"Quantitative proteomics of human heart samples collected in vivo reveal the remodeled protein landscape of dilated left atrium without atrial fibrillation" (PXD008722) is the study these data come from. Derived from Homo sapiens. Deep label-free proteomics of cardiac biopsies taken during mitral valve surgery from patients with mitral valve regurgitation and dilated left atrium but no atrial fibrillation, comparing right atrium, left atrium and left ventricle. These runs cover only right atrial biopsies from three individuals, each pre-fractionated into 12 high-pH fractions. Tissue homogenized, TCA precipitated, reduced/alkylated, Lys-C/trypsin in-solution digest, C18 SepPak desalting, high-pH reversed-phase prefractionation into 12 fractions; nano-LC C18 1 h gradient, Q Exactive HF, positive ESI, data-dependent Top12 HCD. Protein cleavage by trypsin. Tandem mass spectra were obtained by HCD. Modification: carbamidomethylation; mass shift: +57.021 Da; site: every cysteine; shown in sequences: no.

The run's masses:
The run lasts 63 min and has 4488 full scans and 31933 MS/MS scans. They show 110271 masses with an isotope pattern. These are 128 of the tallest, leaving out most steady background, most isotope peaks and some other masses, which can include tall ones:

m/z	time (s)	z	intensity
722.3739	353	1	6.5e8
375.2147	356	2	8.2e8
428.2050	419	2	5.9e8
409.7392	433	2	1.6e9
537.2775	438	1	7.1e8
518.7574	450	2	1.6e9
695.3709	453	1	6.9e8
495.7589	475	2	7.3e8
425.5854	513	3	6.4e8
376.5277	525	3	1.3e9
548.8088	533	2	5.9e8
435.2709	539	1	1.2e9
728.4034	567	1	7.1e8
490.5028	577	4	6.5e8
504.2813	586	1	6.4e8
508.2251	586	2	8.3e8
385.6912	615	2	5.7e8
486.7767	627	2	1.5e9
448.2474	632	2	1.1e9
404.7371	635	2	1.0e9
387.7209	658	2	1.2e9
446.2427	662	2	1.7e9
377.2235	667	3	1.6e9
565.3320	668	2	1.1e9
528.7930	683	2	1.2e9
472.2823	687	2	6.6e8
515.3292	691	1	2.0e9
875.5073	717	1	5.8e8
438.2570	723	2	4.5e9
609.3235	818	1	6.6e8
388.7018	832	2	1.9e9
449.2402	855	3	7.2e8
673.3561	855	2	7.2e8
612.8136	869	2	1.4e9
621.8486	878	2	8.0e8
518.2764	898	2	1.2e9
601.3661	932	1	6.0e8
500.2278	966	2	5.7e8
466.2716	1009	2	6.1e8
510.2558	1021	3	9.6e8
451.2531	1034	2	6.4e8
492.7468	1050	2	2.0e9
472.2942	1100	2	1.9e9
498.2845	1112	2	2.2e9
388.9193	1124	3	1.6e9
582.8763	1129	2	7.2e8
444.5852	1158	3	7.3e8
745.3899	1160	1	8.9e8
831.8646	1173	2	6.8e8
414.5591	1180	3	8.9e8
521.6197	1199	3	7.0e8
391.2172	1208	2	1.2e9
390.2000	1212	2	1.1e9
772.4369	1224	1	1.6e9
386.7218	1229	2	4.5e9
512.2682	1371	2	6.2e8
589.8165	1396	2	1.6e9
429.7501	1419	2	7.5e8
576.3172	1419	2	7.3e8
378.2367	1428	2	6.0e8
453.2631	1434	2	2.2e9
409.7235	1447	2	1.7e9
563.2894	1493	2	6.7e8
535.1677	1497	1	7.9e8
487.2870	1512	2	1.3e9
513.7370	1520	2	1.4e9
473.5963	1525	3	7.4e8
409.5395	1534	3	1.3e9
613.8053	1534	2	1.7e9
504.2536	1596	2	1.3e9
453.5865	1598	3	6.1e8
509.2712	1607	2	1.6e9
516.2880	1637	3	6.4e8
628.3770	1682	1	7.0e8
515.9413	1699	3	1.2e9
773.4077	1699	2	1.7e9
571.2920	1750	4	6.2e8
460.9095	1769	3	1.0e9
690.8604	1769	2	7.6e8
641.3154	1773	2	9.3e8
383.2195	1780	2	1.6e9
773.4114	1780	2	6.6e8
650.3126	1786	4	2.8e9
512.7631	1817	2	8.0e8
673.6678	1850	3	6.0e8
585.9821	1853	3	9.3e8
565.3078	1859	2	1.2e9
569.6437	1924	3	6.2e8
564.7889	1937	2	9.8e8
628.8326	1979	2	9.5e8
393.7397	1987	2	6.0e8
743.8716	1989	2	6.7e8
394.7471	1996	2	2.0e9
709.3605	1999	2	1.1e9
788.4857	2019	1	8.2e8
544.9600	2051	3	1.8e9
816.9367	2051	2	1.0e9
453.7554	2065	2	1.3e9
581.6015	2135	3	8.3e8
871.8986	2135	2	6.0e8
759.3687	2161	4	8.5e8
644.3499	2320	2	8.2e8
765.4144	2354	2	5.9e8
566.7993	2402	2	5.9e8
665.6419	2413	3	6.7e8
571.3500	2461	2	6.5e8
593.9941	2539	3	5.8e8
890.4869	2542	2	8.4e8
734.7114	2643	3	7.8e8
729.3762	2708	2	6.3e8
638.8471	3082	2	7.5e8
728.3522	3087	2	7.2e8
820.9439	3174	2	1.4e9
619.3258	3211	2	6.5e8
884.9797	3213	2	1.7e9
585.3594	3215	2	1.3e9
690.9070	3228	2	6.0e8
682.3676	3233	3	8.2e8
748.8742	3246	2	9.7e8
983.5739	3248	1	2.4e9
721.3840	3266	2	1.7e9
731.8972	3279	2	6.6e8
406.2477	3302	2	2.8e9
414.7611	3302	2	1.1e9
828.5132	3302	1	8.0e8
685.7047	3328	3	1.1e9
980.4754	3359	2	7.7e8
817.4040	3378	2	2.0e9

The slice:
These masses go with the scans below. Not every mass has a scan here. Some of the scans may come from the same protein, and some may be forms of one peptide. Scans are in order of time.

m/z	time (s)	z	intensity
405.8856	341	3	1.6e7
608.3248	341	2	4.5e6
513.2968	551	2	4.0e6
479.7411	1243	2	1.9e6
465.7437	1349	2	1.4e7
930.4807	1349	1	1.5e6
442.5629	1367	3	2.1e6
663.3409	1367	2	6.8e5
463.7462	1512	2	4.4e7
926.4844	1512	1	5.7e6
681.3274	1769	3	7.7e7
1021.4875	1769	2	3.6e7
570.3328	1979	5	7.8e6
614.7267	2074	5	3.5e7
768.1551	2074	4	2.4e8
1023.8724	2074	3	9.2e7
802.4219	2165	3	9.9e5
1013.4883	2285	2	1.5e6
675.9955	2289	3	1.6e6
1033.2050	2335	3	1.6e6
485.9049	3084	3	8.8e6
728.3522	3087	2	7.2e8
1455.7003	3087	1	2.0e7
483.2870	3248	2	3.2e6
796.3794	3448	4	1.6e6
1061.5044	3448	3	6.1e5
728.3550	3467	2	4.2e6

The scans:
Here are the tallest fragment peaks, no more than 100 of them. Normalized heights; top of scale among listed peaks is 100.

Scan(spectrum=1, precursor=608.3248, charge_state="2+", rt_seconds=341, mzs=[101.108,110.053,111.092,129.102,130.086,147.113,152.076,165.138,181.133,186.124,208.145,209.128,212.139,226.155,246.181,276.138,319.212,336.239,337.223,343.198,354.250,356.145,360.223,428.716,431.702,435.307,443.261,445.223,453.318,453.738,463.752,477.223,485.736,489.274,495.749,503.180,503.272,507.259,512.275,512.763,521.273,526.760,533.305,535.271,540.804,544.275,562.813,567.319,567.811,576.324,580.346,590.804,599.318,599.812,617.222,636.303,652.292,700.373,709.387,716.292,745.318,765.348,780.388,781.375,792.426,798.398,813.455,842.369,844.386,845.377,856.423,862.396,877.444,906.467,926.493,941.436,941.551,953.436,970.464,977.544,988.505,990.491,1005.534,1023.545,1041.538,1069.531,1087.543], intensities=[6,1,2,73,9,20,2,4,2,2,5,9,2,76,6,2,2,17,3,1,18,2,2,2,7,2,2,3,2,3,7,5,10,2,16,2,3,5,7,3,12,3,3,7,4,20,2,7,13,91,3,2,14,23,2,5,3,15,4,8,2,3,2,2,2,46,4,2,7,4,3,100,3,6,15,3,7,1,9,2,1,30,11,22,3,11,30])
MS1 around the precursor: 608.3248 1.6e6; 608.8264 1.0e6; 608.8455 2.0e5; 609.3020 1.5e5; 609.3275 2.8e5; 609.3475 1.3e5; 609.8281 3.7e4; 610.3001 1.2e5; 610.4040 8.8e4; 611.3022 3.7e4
Peak identities:
147.113,y1
246.181,y2
360.223,y3
507.259,y4
636.303,y5
765.348,y6
862.396,y7
431.702,y7++
990.491,y8
495.749,y8++
1087.543,y9
544.275,y9++
226.155,b2
354.250,b3
580.346,b5
709.387,b6
856.423,b7
428.716,b7++
970.464,b8
485.736,b8++
1069.531,b9
535.271,b9++
129.102,y1-H2O
130.086,y1-NH3
343.198,y3-NH3
443.261,y4-CH4SO
798.398,y7-CH4SO
844.386,y7-H2O
845.377,y7-NH3
926.493,y8-CH4SO
463.752,y8-CH4SO++
1023.545,y9-CH4SO
512.275,y9-CH4SO++
208.145,b2-H2O
209.128,b2-NH3
336.239,b3-H2O
337.223,b3-NH3
792.426,b7-CH4SO
906.467,b8-CH4SO
953.436,b8-NH3
477.223,b8-NH3++
1005.534,b9-CH4SO
526.760,b9-NH3++
101.108,a1
1041.538,a9
576.324,prec-CH4SO++
599.318,prec-H2O++
599.812,prec-NH3++
356.145,PEE internal
503.180,PEEM(ox) internal
617.222,PEEM(ox)N internal
716.292,PEEM(ox)NV internal
Best candidate: KPKPEEM(ox)NVK
How sure: 99%
From: Myosin light chain 4 (MYL4, P12829)

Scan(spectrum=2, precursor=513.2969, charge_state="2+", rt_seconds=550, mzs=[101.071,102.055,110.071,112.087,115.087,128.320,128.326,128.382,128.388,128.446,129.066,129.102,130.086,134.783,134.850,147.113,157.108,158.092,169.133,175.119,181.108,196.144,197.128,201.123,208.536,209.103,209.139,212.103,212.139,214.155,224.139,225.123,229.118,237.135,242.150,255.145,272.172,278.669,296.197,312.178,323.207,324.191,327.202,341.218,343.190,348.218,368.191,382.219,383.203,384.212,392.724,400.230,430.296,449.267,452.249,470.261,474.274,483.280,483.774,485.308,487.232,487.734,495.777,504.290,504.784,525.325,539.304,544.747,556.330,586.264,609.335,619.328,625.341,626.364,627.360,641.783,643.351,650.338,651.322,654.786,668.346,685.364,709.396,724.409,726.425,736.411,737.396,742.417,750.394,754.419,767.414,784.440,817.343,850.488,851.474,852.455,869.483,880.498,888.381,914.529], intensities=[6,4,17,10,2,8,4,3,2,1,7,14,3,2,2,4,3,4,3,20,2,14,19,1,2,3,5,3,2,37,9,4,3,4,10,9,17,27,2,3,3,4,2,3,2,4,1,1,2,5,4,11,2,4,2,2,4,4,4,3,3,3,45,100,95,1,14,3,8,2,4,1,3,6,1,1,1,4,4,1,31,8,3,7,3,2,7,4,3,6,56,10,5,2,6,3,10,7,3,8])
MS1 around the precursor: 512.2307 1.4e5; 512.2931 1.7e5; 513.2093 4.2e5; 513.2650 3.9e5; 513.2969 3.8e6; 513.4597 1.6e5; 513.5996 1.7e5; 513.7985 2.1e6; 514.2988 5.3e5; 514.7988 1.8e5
Peak identities:
175.119,y1
272.172,y2
400.230,y3
556.330,y4
278.669,y4++
343.190,y5++
784.440,y6
392.724,y6++
449.267,y7++
242.150,b2
341.218,b3
470.261,b4
626.364,b5
754.419,b6
851.474,b7
157.108,y1-H2O
158.092,y1-NH3
255.145,y2-NH3
382.219,y3-H2O
383.203,y3-NH3
539.304,y4-NH3
668.346,y5-NH3
767.414,y6-NH3
384.212,y6-NH3++
880.498,y7-NH3
224.139,b2-H2O
225.123,b2-NH3
323.207,b3-H2O
324.191,b3-NH3
452.249,b4-H2O
609.335,b5-NH3
736.411,b6-H2O
737.396,b6-NH3
101.071,a1
214.155,a2
726.425,a6
504.290,prec-H2O++
504.784,prec-NH3++
201.123,VE-CO internal
229.118,VE internal
102.055,immonium E
112.087,immonium R-NH3
Best candidate: QIVERQPR
How sure: 99%
From: FAS-associated factor 1 (FAF1, Q9UNN5)

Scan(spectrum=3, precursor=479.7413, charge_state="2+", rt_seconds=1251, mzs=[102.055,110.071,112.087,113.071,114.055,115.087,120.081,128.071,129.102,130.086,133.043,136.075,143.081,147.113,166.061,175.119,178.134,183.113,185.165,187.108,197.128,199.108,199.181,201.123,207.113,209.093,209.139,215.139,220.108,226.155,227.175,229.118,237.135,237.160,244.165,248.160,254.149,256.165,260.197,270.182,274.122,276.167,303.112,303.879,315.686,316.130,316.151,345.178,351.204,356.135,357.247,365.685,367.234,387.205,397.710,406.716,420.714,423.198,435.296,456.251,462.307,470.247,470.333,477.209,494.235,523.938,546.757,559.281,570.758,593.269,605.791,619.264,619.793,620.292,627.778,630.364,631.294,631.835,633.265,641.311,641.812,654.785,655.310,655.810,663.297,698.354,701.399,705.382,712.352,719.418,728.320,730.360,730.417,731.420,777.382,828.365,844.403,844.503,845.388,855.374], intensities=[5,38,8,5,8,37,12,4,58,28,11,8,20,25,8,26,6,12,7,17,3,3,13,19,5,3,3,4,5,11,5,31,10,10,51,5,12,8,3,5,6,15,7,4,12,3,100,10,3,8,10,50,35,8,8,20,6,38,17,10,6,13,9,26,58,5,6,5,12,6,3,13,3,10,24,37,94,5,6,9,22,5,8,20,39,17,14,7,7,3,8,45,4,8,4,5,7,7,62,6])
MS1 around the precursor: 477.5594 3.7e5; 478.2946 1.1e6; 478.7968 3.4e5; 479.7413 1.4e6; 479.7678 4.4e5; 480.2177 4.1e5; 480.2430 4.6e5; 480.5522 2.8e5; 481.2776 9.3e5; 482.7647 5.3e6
Peak identities:
175.119,y1
276.167,y2
494.235,y3
631.294,y4
316.151,y4++
730.360,y5
365.685,y5++
845.388,y6
423.198,y6++
229.118,b2
477.209,y3-NH3
712.352,y5-H2O
828.365,y6-NH3
201.123,a2
110.071,immonium H
112.087,immonium R-NH3
Best candidate: IDVHW(diox)TR
How sure: 90%
From: Zinc-alpha-2-glycoprotein (AZGP1, P25311)

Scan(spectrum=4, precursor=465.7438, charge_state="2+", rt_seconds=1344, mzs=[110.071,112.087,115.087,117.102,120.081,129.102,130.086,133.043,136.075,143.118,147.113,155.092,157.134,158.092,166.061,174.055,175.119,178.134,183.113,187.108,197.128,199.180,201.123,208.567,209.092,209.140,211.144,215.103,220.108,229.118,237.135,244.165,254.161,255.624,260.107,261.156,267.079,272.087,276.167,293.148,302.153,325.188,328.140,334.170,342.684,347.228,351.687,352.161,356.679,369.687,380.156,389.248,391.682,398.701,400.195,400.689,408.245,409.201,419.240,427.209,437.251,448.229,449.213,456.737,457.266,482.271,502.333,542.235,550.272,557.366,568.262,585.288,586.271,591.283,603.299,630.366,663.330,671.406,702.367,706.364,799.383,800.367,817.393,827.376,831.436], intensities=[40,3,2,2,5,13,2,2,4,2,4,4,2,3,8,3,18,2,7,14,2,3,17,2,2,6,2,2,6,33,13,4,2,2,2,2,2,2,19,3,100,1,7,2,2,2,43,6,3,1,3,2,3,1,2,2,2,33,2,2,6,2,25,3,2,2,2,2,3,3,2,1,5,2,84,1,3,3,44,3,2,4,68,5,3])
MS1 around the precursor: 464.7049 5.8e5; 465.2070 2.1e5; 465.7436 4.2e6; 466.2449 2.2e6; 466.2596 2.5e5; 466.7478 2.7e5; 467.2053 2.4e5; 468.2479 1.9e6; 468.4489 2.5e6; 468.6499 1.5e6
Relative to scan 3, the neutral mass is about 28.00 Da lighter. The peaks in common include that scan's b2, y1 and y2. Moved by the same mass, divided by the ion's charge: scan 3's y4 to 603.299, y4++ to 302.153, y5 to 702.367, y5++ to 351.687, y6 to 817.393.
Peak identities:
175.119,y1
276.167,y2
603.299,y4
302.153,y4++
702.367,y5
351.687,y5++
817.393,y6
409.201,y6++
229.118,b2
158.092,y1-NH3
448.229,y3-H2O
449.213,y3-NH3
585.288,y4-H2O
586.271,y4-NH3
293.148,y4-H2O++
342.684,y5-H2O++
799.383,y6-H2O
800.367,y6-NH3
400.195,y6-H2O++
400.689,y6-NH3++
201.123,a2
456.737,prec-H2O++
187.108,DV-CO internal
209.140,VH-CO internal
215.103,DV internal
237.135,VH internal
328.140,HW(kyn) internal
352.161,DVH internal
427.209,VHW(kyn) internal
542.235,DVHW(kyn) internal
110.071,immonium H
112.087,immonium R-NH3
Best candidate: IDVHW(kyn)TR
How sure: 90%
From: Zinc-alpha-2-glycoprotein (AZGP1, P25311)

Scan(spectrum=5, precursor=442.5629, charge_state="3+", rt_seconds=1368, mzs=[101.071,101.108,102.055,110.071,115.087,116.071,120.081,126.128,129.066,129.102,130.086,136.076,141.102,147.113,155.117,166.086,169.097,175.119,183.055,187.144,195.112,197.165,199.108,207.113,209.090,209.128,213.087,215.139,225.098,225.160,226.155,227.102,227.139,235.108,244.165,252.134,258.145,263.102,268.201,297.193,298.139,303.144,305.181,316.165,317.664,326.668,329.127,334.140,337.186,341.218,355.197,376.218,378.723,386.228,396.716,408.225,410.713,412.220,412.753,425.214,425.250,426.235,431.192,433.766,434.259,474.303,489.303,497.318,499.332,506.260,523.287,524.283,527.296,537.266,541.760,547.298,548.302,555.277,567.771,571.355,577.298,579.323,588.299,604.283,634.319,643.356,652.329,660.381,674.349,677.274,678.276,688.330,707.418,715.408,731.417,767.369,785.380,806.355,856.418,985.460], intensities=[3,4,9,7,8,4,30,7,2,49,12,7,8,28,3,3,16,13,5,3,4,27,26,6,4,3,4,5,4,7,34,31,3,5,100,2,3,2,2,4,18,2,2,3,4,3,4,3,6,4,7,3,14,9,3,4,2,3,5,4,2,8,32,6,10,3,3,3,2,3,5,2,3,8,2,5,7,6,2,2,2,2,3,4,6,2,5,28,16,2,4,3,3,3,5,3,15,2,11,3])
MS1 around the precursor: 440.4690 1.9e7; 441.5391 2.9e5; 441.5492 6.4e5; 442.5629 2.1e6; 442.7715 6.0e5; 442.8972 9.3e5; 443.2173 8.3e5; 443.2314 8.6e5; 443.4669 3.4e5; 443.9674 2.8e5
Peak identities:
147.113,y1
244.165,y2
506.260,y4
577.298,y5
674.349,y6
227.102,b2
298.139,b3
523.287,b5
652.329,b6
326.668,b6++
410.713,b8++
541.760,b10++
129.102,y1-H2O
130.086,y1-NH3
226.155,y2-H2O
227.139,y2-NH3
785.380,y7-H2O
209.090,b2-H2O
634.319,b6-H2O
317.664,b6-H2O++
199.108,a2
297.193,APK internal
316.165,PAF internal
334.140,AFD internal
337.186,PKE-H2O internal
355.197,PKE internal
426.235,EAPK internal
431.192,PAFD internal
101.108,immonium K
102.055,immonium E
120.081,immonium F
Best candidate: PEAPKEPAFDPK
How sure: 99%
From: Myosin light chain 4 (MYL4, P12829)

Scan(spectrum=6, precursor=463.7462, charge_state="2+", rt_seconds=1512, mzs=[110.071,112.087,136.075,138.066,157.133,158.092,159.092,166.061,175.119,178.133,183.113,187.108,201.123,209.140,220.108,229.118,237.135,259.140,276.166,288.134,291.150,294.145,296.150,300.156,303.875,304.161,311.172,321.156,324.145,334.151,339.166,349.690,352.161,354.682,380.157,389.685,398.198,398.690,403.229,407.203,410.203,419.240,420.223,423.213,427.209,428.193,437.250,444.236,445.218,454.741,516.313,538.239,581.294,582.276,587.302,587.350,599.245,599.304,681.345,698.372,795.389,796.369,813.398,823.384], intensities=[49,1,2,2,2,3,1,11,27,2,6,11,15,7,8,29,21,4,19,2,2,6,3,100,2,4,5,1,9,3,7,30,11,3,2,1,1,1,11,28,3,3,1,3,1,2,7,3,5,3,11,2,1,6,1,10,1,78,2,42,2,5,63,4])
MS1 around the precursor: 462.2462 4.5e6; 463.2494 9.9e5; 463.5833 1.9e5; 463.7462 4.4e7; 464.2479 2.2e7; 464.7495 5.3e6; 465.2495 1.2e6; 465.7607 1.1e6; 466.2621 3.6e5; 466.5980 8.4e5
Compared with scan 4, this peptide measures about 4.00 Da lighter. Recurring here: scan 4's b2, y1 and y2. Shifted by that mass, divided by the ion's charge: that scan's y4 to 599.304, y4++ to 300.156, y5 to 698.372, y5++ to 349.690, y6 to 813.398.
Peak identities:
175.119,y1
276.166,y2
599.304,y4
300.156,y4++
698.372,y5
349.690,y5++
813.398,y6
407.203,y6++
229.118,b2
158.092,y1-NH3
259.140,y2-NH3
444.236,y3-H2O
445.218,y3-NH3
581.294,y4-H2O
582.276,y4-NH3
291.150,y4-H2O++
681.345,y5-NH3
795.389,y6-H2O
796.369,y6-NH3
398.198,y6-H2O++
398.690,y6-NH3++
201.123,a2
454.741,prec-H2O++
209.140,VH-CO internal
237.135,VH internal
288.134,WT internal
296.150,HW-CO internal
324.145,HW internal
352.161,DVH internal
423.213,VHW internal
538.239,DVHW internal
110.071,immonium H
112.087,immonium R-NH3
159.092,immonium W
Best candidate: IDVHWTR
How sure: 98%
From: Zinc-alpha-2-glycoprotein (AZGP1, P25311)

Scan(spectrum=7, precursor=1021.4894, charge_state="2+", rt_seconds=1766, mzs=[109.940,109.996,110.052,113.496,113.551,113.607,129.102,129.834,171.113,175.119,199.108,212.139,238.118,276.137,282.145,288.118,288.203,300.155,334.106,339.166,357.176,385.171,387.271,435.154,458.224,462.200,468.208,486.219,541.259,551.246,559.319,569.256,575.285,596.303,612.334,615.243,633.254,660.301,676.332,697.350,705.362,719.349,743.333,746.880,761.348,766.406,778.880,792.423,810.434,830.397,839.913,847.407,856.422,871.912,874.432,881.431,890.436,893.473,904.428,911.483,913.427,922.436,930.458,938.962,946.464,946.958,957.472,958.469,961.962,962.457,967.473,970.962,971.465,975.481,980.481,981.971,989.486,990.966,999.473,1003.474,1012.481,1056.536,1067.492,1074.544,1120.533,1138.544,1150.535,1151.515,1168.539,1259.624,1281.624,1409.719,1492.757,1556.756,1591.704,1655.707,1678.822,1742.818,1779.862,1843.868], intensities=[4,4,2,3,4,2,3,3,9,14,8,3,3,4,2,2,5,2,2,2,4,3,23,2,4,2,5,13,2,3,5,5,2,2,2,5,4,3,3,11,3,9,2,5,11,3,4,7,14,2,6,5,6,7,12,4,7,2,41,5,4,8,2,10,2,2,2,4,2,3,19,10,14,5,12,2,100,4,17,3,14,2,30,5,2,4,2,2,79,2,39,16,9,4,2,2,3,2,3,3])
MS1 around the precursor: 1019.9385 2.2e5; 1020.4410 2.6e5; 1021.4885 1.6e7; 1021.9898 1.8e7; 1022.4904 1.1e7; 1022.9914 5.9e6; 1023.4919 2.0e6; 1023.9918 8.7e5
Peak identities:
175.119,y1
288.203,y2
387.271,y3
559.319,y5
719.349,y6
847.407,y7
904.428,y8
1067.492,y9
1168.539,y10
1281.624,y11
1409.719,y12
705.362,y12++
1556.756,y13
778.880,y13++
1742.818,y15
871.912,y15++
1843.868,y16
922.436,y16++
970.962,y17++
199.108,b2
300.155,b3
357.176,b4
486.219,b5
633.254,b6
761.348,b7
874.432,b8
975.481,b9
1138.544,b10
1655.707,b15
1150.535,y10-H2O
1151.515,y10-NH3
1492.757,y13-CH4SO
746.880,y13-CH4SO++
1678.822,y15-CH4SO
839.913,y15-CH4SO++
1779.862,y16-CH4SO
890.436,y16-CH4SO++
913.427,y16-H2O++
938.962,y17-CH4SO++
961.962,y17-H2O++
962.457,y17-NH3++
282.145,b3-H2O
339.166,b4-H2O
468.208,b5-H2O
569.256,b6-CH4SO
615.243,b6-H2O
697.350,b7-CH4SO
743.333,b7-H2O
810.434,b8-CH4SO
856.422,b8-H2O
911.483,b9-CH4SO
957.472,b9-H2O
1074.544,b10-CH4SO
1120.533,b10-H2O
1259.624,b12-CH4SO
1591.704,b15-CH4SO
171.113,a2
458.224,a5
989.486,prec-CH4SO++
1012.481,prec-H2O++
276.137,M(ox)K internal
288.118,TGE internal
334.106,GEM(ox) internal
385.171,PTGE internal
435.154,TGEM(ox) internal
462.200,GEM(ox)K internal
660.301,PTGEM(ox)K internal
971.465,y17++ M+1
Best candidate: TPTGEM(ox)KITYGQCGDVLR
How sure: 99%
From: Myosin light chain 4 (MYL4, P12829)

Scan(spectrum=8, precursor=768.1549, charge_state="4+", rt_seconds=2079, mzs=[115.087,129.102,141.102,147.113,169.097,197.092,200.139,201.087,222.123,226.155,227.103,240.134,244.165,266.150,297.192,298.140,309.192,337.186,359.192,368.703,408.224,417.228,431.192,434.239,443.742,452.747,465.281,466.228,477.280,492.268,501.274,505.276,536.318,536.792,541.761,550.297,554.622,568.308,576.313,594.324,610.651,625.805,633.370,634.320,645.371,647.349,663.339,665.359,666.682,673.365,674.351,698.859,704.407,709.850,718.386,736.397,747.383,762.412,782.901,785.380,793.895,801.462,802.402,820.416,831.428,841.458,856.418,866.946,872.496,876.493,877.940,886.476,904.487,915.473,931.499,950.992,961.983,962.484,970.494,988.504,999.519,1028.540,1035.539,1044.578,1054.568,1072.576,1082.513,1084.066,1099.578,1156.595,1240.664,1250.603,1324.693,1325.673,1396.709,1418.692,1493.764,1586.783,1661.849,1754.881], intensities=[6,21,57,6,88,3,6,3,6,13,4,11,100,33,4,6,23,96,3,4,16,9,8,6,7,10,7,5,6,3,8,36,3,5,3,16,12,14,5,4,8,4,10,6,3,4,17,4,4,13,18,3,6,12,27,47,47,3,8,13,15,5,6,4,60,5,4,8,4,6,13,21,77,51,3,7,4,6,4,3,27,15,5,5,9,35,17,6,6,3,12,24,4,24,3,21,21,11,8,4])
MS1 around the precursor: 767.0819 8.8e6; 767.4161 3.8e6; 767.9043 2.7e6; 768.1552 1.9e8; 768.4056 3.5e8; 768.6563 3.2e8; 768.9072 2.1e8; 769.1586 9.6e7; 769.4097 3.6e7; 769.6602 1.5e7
Compared with scan 5, the neutral mass is about 1743.92 Da heavier. Shared peaks include scan 5's y1, y2 and y6.
Peak identities:
147.113,y1
244.165,y2
359.192,y3
674.351,y6
1028.540,y9
1099.578,y10
550.297,y10++
1325.673,y12
663.339,y12++
1396.709,y13
698.859,y13++
1493.764,y14
747.383,y14++
782.901,y15++
1661.849,y16
831.428,y16++
554.622,y16+++
866.946,y17++
915.473,y18++
610.651,y18+++
950.992,y19++
999.519,y20++
666.682,y20+++
201.087,b2
568.308,b6
665.359,b7
736.397,b8
368.703,b8++
417.228,b9++
904.487,b10
452.747,b10++
501.274,b11++
1072.576,b12
536.792,b12++
1240.664,b14
129.102,y1-H2O
226.155,y2-H2O
785.380,y7-H2O
240.134,b5-H2O++
647.349,b7-H2O
718.386,b8-H2O
408.224,b9-H2O++
886.476,b10-H2O
443.742,b10-H2O++
492.268,b11-H2O++
1054.568,b12-H2O
576.313,b13-H2O++
876.493,a10
1044.578,a12
141.102,PA-CO internal
169.097,PA internal
200.139,AK internal
227.103,PE internal
266.150,PAP internal
297.192,AKP internal
298.140,APE internal
337.186,PAPA internal
431.192,PAFD internal
434.239,PAPAP internal
466.228,PAPEA internal
505.276,PAPAPA internal
Best candidate: EAAKPAPAPAPAPAPAPAPAPEAPKEPAFDPK
How sure: 99%
From: Myosin light chain 4 (MYL4, P12829)

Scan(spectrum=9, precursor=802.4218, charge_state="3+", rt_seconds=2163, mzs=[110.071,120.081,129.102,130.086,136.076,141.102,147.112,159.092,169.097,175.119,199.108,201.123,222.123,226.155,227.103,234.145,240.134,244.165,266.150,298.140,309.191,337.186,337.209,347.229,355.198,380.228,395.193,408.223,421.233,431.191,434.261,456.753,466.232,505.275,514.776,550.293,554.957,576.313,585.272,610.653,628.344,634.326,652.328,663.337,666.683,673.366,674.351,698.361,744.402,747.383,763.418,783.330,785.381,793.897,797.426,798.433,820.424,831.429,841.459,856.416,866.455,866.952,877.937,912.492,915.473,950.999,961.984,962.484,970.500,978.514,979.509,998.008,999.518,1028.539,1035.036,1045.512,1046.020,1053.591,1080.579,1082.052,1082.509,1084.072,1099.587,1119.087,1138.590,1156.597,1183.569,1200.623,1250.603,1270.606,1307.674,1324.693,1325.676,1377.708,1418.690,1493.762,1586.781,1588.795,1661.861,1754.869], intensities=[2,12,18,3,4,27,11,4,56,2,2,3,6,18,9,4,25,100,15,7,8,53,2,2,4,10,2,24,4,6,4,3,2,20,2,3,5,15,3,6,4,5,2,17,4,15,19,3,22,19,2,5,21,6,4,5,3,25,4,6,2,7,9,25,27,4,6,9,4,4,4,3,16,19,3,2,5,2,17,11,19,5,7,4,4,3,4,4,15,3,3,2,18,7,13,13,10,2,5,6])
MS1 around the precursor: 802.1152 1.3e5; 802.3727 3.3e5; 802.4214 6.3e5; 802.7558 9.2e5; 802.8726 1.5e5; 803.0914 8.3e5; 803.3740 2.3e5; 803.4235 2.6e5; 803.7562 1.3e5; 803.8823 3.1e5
Against scan 8, the neutral mass is about 664.35 Da lighter. The peaks in common include that scan's y14, y14++, y16, y16++, y17++, y18++, y19++ and y20++. Moved by the same mass: that scan's b10 to 240.134 (b3 here), b12 to 408.223 (b5 here), b14 to 576.313 (b7 here).
Peak identities:
147.112,y1
244.165,y2
674.351,y6
1028.539,y9
514.776,y9++
550.293,y10++
1325.676,y12
663.337,y12++
1493.762,y14
747.383,y14++
1661.861,y16
831.429,y16++
866.952,y17++
915.473,y18++
950.999,y19++
999.518,y20++
1035.036,y21++
1119.087,y23++
169.097,b2
240.134,b3
337.186,b4
408.223,b5
505.275,b6
576.313,b7
673.366,b8
744.402,b9
841.459,b10
912.492,b11
1080.579,b13
1377.708,b16
866.455,b19++
129.102,y1-H2O
130.086,y1-NH3
226.155,y2-H2O
785.381,y7-H2O
222.123,b3-H2O
141.102,a2
309.191,a4
380.228,a5
199.108,PE-CO internal
227.103,PE internal
266.150,PAP internal
298.140,APE internal
355.198,PKE internal
395.193,PAPE internal
431.191,PAFD internal
466.232,PAPEA internal
652.328,PEAPKE internal
120.081,immonium F
Best candidate: APAPAPAPAPAPAPEAPKEPAFDPK
How sure: 55%
Runners-up: PAAPAPAPAPAPAPEAPKEPAFDPK, 40%
The order of two neighbouring residues is in doubt.
From: Myosin light chain 4 (MYL4, P12829), if the peptide is right

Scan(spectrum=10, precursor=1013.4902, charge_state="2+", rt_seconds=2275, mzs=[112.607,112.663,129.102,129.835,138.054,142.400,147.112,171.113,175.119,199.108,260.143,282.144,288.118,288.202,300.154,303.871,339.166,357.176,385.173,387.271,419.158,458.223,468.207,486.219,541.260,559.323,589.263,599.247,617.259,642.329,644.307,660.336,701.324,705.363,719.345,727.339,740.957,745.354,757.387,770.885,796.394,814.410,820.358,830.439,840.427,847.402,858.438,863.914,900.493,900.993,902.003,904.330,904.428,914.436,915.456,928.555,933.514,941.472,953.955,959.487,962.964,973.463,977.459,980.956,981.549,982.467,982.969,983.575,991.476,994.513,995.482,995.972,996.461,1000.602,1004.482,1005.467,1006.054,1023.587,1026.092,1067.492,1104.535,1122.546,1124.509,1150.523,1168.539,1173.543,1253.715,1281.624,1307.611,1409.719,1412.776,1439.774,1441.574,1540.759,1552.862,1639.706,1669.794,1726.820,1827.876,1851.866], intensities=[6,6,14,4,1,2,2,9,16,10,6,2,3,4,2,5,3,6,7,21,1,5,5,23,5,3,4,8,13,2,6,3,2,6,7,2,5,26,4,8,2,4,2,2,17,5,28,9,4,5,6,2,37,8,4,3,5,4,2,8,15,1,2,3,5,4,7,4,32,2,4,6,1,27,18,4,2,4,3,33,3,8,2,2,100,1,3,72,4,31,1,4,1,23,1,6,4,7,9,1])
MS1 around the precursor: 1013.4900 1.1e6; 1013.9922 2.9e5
Relative to scan 7, this peptide measures about 16.00 Da lighter. Recurring here: scan 7's y6, y7, y8, y9, y10, y11, y12 and y12++. Moved by the same mass: that scan's b6 to 617.259, b7 to 745.354, b8 to 858.438, b9 to 959.487, b10 to 1122.546.
Peak identities:
175.119,y1
288.202,y2
387.271,y3
559.323,y5
719.345,y6
847.402,y7
904.428,y8
1067.492,y9
1168.539,y10
1281.624,y11
1409.719,y12
705.363,y12++
1540.759,y13
770.885,y13++
1669.794,y14
1726.820,y15
863.914,y15++
1827.876,y16
914.436,y16++
962.964,y17++
199.108,b2
300.154,b3
357.176,b4
486.219,b5
617.259,b6
745.354,b7
858.438,b8
959.487,b9
1122.546,b10
1639.706,b15
820.358,b15++
1851.866,b17
1150.523,y10-H2O
953.955,y17-H2O++
282.144,b3-H2O
339.166,b4-H2O
468.207,b5-H2O
599.247,b6-H2O
727.339,b7-H2O
840.427,b8-H2O
941.472,b9-H2O
1104.535,b10-H2O
171.113,a2
458.223,a5
589.263,a6
830.439,a8
1004.482,prec-H2O++
260.143,MK internal
288.118,TGE internal
385.173,PTGE internal
419.158,TGEM internal
644.307,PTGEMK internal
Best candidate: TPTGEMKITYGQCGDVLR
How sure: 99%
From: Myosin light chain 4 (MYL4, P12829)

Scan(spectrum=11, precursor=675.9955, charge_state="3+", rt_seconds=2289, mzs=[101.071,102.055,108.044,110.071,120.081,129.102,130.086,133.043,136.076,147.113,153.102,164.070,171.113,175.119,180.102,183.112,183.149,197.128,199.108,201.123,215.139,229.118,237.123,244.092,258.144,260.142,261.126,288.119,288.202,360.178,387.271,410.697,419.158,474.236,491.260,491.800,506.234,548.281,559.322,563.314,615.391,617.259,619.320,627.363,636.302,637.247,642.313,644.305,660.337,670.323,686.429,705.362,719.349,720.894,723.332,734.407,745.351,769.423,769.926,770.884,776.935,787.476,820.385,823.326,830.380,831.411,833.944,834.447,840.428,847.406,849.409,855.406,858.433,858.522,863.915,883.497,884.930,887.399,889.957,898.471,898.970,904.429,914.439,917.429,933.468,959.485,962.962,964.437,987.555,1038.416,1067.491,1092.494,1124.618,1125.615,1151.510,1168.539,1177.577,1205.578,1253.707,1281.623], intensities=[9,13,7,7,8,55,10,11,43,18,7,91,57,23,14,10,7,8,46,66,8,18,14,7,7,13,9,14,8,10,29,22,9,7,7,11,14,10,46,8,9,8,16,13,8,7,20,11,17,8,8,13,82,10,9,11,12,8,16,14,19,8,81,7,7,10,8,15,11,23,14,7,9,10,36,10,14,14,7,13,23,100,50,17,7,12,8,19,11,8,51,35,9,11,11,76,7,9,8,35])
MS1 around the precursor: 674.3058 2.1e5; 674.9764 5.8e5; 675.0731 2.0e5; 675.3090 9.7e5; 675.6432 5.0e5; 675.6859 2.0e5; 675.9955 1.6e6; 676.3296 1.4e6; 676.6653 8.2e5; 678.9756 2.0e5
The same neutral mass as scan 10, at another charge and at about the same time. The peaks in common include that scan's y9, y10, y11, y12++, y13++, y15++, y16++ and y17++.
Peak identities:
175.119,y1
288.202,y2
387.271,y3
559.322,y5
719.349,y6
360.178,y6++
847.406,y7
904.429,y8
1067.491,y9
1168.539,y10
1281.623,y11
705.362,y12++
770.884,y13++
863.915,y15++
914.439,y16++
962.962,y17++
642.313,y17+++
199.108,b2
617.259,b6
745.351,b7
858.433,b8
959.485,b9
830.380,y7-NH3
887.399,y8-NH3
1151.510,y10-NH3
855.406,y15-NH3++
840.428,b8-H2O
917.429,b17-H2O++
171.113,a2
670.323,prec-NH3+++
197.128,IT-H2O internal
215.139,IT internal
260.142,MK internal
288.119,TGE internal
419.158,TGEM internal
644.305,PTGEMK internal
101.071,immonium Q
102.055,immonium E
133.043,immonium C(cam)
136.076,immonium Y
Best candidate: TPTGEMKITYGQCGDVLR
How sure: 99%
From: Myosin light chain 4 (MYL4, P12829)

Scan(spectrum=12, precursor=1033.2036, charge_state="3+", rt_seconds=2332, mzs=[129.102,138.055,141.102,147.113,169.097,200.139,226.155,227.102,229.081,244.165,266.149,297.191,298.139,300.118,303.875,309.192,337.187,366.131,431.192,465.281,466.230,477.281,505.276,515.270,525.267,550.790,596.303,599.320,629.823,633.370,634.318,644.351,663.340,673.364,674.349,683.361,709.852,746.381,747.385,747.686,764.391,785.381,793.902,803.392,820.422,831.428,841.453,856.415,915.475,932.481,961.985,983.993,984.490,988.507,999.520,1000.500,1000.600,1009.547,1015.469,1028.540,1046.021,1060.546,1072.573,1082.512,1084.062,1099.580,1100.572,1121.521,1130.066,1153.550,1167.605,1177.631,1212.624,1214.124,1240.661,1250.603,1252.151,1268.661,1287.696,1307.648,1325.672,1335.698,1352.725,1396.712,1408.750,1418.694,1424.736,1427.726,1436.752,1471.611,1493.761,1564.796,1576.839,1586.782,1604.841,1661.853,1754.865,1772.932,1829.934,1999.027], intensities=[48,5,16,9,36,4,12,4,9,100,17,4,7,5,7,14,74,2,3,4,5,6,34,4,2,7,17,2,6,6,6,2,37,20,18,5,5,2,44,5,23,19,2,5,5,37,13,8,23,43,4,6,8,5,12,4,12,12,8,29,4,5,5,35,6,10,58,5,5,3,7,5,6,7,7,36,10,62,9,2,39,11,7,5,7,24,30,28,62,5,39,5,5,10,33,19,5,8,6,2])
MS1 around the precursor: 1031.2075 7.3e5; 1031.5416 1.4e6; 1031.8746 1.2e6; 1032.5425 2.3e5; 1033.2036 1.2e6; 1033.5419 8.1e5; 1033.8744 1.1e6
Peak identities: -
Best candidate: no peptide assigned

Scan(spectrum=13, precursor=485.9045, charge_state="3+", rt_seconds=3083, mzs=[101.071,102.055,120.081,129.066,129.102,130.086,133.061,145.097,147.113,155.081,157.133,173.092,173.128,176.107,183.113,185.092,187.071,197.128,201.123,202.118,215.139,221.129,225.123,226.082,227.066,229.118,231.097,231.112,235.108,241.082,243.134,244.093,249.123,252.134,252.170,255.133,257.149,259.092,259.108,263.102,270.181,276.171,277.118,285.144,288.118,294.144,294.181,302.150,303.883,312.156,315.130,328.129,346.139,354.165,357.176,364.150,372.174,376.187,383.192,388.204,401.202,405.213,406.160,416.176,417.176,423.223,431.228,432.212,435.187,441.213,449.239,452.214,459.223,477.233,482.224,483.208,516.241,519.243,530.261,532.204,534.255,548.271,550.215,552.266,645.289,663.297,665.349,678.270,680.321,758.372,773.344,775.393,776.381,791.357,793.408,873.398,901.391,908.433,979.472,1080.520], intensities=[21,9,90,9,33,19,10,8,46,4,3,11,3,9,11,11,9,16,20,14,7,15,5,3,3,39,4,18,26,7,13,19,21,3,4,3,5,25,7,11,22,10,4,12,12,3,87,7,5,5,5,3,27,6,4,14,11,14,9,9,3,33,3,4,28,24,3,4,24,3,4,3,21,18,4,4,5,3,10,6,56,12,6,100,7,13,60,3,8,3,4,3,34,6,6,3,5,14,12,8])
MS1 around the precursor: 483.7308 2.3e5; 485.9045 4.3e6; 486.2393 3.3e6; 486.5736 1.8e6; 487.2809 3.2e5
Peak identities:
147.113,y1
294.181,y2
423.223,y3
552.266,y4
665.349,y5
793.408,y6
908.433,y7
979.472,y8
1080.520,y9
229.118,b2
376.187,b3
477.233,b4
548.271,b5
663.297,b6
791.357,b7
129.102,y1-H2O
130.086,y1-NH3
276.171,y2-H2O
405.213,y3-H2O
534.255,y4-H2O
775.393,y6-H2O
776.381,y6-NH3
388.204,y6-H2O++
459.223,b4-H2O
530.261,b5-H2O
645.289,b6-H2O
773.344,b7-H2O
201.123,a2
449.239,a4
145.097,TA-CO internal
155.081,TA-H2O internal
173.092,TA internal
187.071,AD internal
215.139,IE-CO internal
221.129,FT-CO internal
225.123,IE-H2O internal
231.097,EE-CO internal
231.112,FT-H2O internal
235.108,DF-CO internal
241.082,EE-H2O internal
243.134,IE internal
244.093,DQ internal
249.123,FT internal
259.092,EE internal
259.108,EF-H2O internal
263.102,DF internal
277.118,EF internal
288.118,TAD internal
315.130,ADQ internal
346.139,DFT-H2O internal
354.165,IEE-H2O internal
357.176,DQI internal
364.150,DFT internal
372.174,IEE internal
406.160,EEF internal
416.176,TADQ internal
435.187,DFTA internal
519.243,IEEF internal
101.071,immonium Q
102.055,immonium E
120.081,immonium F
Best candidate: IDFTADQIEEFK
How sure: 99%
From: Myosin light chain 4 (MYL4, P12829)

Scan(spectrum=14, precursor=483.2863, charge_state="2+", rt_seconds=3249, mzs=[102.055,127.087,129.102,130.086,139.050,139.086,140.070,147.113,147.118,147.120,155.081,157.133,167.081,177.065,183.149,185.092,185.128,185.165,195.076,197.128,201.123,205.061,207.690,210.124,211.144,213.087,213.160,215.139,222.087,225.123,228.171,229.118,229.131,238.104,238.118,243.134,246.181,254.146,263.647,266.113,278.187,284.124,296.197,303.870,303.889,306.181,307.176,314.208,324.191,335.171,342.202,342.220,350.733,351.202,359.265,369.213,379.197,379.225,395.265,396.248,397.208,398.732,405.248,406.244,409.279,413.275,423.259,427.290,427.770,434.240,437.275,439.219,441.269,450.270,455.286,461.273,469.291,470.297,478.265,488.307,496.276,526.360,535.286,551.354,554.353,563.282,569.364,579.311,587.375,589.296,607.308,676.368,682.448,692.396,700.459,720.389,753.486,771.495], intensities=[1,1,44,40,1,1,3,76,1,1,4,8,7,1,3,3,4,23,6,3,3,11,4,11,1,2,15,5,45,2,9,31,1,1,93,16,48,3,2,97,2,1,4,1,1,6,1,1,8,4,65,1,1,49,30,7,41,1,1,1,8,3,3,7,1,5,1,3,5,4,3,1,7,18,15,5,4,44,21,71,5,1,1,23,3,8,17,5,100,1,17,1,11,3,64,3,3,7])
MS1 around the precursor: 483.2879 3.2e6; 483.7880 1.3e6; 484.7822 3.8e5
Peak identities:
147.113,y1
246.181,y2
359.265,y3
488.307,y4
197.128,b2
478.265,b5
607.308,b6
720.389,b7
129.102,y1-H2O
130.086,y1-NH3
228.171,y2-H2O
470.297,y4-H2O
589.296,b6-H2O
450.270,a5
579.311,a6
692.396,a7
324.191,ELV-H2O internal
342.202,ELV internal
379.197,PPSP internal
102.055,immonium E
Best candidate: VPPSPELVK
How sure: 30%
Runners-up: none of these, 70%
From: Symplekin (SYMPK, Q92797), if the peptide is right

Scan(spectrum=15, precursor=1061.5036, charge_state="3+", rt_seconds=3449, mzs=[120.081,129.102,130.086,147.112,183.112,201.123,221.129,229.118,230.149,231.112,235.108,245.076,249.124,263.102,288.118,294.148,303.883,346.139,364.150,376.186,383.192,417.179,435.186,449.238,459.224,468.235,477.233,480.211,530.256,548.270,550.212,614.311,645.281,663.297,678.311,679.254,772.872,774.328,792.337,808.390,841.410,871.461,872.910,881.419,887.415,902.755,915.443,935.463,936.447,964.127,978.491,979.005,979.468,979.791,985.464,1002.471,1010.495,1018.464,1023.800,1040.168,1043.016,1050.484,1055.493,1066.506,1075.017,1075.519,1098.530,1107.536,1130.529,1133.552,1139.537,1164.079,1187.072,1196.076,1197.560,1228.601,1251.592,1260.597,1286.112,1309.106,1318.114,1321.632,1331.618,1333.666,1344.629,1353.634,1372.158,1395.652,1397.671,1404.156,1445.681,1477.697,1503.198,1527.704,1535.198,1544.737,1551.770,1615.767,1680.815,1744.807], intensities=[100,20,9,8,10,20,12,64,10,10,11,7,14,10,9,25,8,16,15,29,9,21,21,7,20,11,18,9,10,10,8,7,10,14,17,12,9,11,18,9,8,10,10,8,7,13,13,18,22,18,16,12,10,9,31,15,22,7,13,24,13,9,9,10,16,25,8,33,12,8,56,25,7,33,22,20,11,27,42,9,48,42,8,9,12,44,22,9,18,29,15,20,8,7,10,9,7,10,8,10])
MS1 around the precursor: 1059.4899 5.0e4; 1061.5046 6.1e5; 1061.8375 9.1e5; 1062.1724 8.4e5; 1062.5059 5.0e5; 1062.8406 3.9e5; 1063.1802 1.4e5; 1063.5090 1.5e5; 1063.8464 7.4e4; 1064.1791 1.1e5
Relative to scan 13, the neutral mass is about 1726.80 Da heavier. The peaks in common include that scan's b2, b3, b4, b5, b6 and y1.
Peak identities:
147.112,y1
294.148,y2
480.211,y4
678.311,y6
935.463,y8
468.235,y8++
1050.484,y9
1197.560,y10
1397.671,y12
1544.737,y13
772.872,y13++
1615.767,y14
808.390,y14++
1744.807,y15
872.910,y15++
1010.495,y17++
1075.017,y18++
1139.537,y19++
1196.076,y20++
1260.597,y21++
1318.114,y22++
1353.634,y23++
1404.156,y24++
1477.697,y25++
985.464,y25+++
1535.198,y26++
1023.800,y26+++
229.118,b2
376.186,b3
477.233,b4
548.270,b5
663.297,b6
792.337,b7
129.102,y1-H2O
130.086,y1-NH3
230.149,y2-CH4SO
614.311,y6-CH4SO
871.461,y8-CH4SO
1133.552,y10-CH4SO
1333.666,y12-CH4SO
1527.704,y13-NH3
1551.770,y14-CH4SO
1680.815,y15-CH4SO
978.491,y17-CH4SO++
1043.016,y18-CH4SO++
1066.506,y18-NH3++
1107.536,y19-CH4SO++
1130.529,y19-H2O++
1164.079,y20-CH4SO++
1187.072,y20-H2O++
1228.601,y21-CH4SO++
1251.592,y21-H2O++
1286.112,y22-CH4SO++
1309.106,y22-H2O++
1321.632,y23-CH4SO++
1344.629,y23-H2O++
1372.158,y24-CH4SO++
1395.652,y24-NH3++
1445.681,y25-CH4SO++
1503.198,y26-CH4SO++
459.224,b4-H2O
530.256,b5-H2O
645.281,b6-H2O
774.328,b7-H2O
887.415,b8-H2O
201.123,a2
449.238,a4
1040.168,prec-CH4SO+++
1055.493,prec-H2O+++
221.129,FT-CO internal
231.112,FT-H2O internal
235.108,FS internal
245.076,DQ(deam) internal
249.124,FT internal
263.102,DF internal
288.118,TAD internal
346.139,DFT-H2O internal
364.150,DFT internal
435.186,DFTA internal
120.081,immonium F
1075.519,y18++ M+1
Best candidate: IDFTADQ(deam)IEEFKEAFSLFDRTPTGEM(ox)K
How sure: 99%
From: Myosin light chain 4 (MYL4, P12829)

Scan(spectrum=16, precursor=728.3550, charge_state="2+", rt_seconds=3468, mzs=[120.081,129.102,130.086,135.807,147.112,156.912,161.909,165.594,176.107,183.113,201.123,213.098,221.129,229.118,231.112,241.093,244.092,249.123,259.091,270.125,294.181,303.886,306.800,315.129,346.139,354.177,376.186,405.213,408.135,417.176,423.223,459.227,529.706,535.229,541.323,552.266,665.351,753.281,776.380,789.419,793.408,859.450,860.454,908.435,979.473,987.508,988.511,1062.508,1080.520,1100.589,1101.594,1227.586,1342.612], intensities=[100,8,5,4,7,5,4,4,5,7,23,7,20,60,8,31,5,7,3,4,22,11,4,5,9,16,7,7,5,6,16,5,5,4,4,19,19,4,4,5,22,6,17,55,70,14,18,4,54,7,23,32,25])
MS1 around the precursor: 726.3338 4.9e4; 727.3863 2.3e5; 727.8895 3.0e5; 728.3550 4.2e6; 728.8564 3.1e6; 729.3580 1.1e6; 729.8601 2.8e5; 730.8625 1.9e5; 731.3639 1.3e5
The same neutral mass as scan 13, in a different charge state, but 6 min later. Recurring here: scan 13's y2, y3, y4, y5, y6, y7, y8 and y9.
Peak identities:
147.112,y1
294.181,y2
423.223,y3
552.266,y4
665.351,y5
793.408,y6
908.435,y7
979.473,y8
1080.520,y9
1227.586,y10
1342.612,y11
229.118,b2
376.186,b3
129.102,y1-H2O
130.086,y1-NH3
405.213,y3-H2O
776.380,y6-NH3
1062.508,y9-H2O
459.227,b4-H2O
201.123,a2
221.129,FT-CO internal
231.112,FT-H2O internal
244.092,DQ internal
249.123,FT internal
259.091,EE internal
315.129,ADQ internal
120.081,immonium F
Best candidate: IDFTADQIEEFK
How sure: 99%
From: Myosin light chain 4 (MYL4, P12829)

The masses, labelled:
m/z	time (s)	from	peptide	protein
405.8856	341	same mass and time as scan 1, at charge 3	KPKPEEM(ox)NVK	MYL4
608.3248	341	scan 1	KPKPEEM(ox)NVK	MYL4
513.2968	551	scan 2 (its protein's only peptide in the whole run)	QIVERQPR	FAF1 (rests on one peptide)
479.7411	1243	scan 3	IDVHW(diox)TR	AZGP1
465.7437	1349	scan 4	IDVHW(kyn)TR	AZGP1
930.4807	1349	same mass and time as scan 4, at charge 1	IDVHW(kyn)TR	AZGP1
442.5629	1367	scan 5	PEAPKEPAFDPK	MYL4
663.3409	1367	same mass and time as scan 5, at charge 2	PEAPKEPAFDPK	MYL4
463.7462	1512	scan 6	IDVHWTR	AZGP1
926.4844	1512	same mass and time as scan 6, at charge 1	IDVHWTR	AZGP1
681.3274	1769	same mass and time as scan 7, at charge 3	TPTGEM(ox)KITYGQCGDVLR	MYL4
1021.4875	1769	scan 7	TPTGEM(ox)KITYGQCGDVLR	MYL4
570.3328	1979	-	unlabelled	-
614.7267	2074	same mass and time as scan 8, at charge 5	EAAKPAPAPAPAPAPAPAPAPEAPKEPAFDPK	MYL4
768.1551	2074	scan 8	EAAKPAPAPAPAPAPAPAPAPEAPKEPAFDPK	MYL4
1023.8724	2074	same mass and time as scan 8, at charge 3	EAAKPAPAPAPAPAPAPAPAPEAPKEPAFDPK	MYL4
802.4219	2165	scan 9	APAPAPAPAPAPAPEAPKEPAFDPK (uncertain)	MYL4, if the peptide is right
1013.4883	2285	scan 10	TPTGEMKITYGQCGDVLR	MYL4
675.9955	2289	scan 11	TPTGEMKITYGQCGDVLR	MYL4
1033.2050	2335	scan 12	unlabelled	-
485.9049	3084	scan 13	IDFTADQIEEFK	MYL4
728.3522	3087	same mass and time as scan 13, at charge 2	IDFTADQIEEFK	MYL4
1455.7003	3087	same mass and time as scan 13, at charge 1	IDFTADQIEEFK	MYL4
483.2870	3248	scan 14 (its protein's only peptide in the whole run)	VPPSPELVK (only a guess)	SYMPK, if the peptide is right (rests on one peptide)
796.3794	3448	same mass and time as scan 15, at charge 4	IDFTADQ(deam)IEEFKEAFSLFDRTPTGEM(ox)K	MYL4
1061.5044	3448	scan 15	IDFTADQ(deam)IEEFKEAFSLFDRTPTGEM(ox)K	MYL4
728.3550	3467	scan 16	IDFTADQIEEFK	MYL4

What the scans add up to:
- Scans 1, 5, 7, 8, 10, 11, 13, 15 and 16: 6 peptides of Myosin light chain 4 (MYL4, P12829). These scans cover residues 11-42, 46-83 and 100-109 of its 197 residues. Scan 9 may belong here too.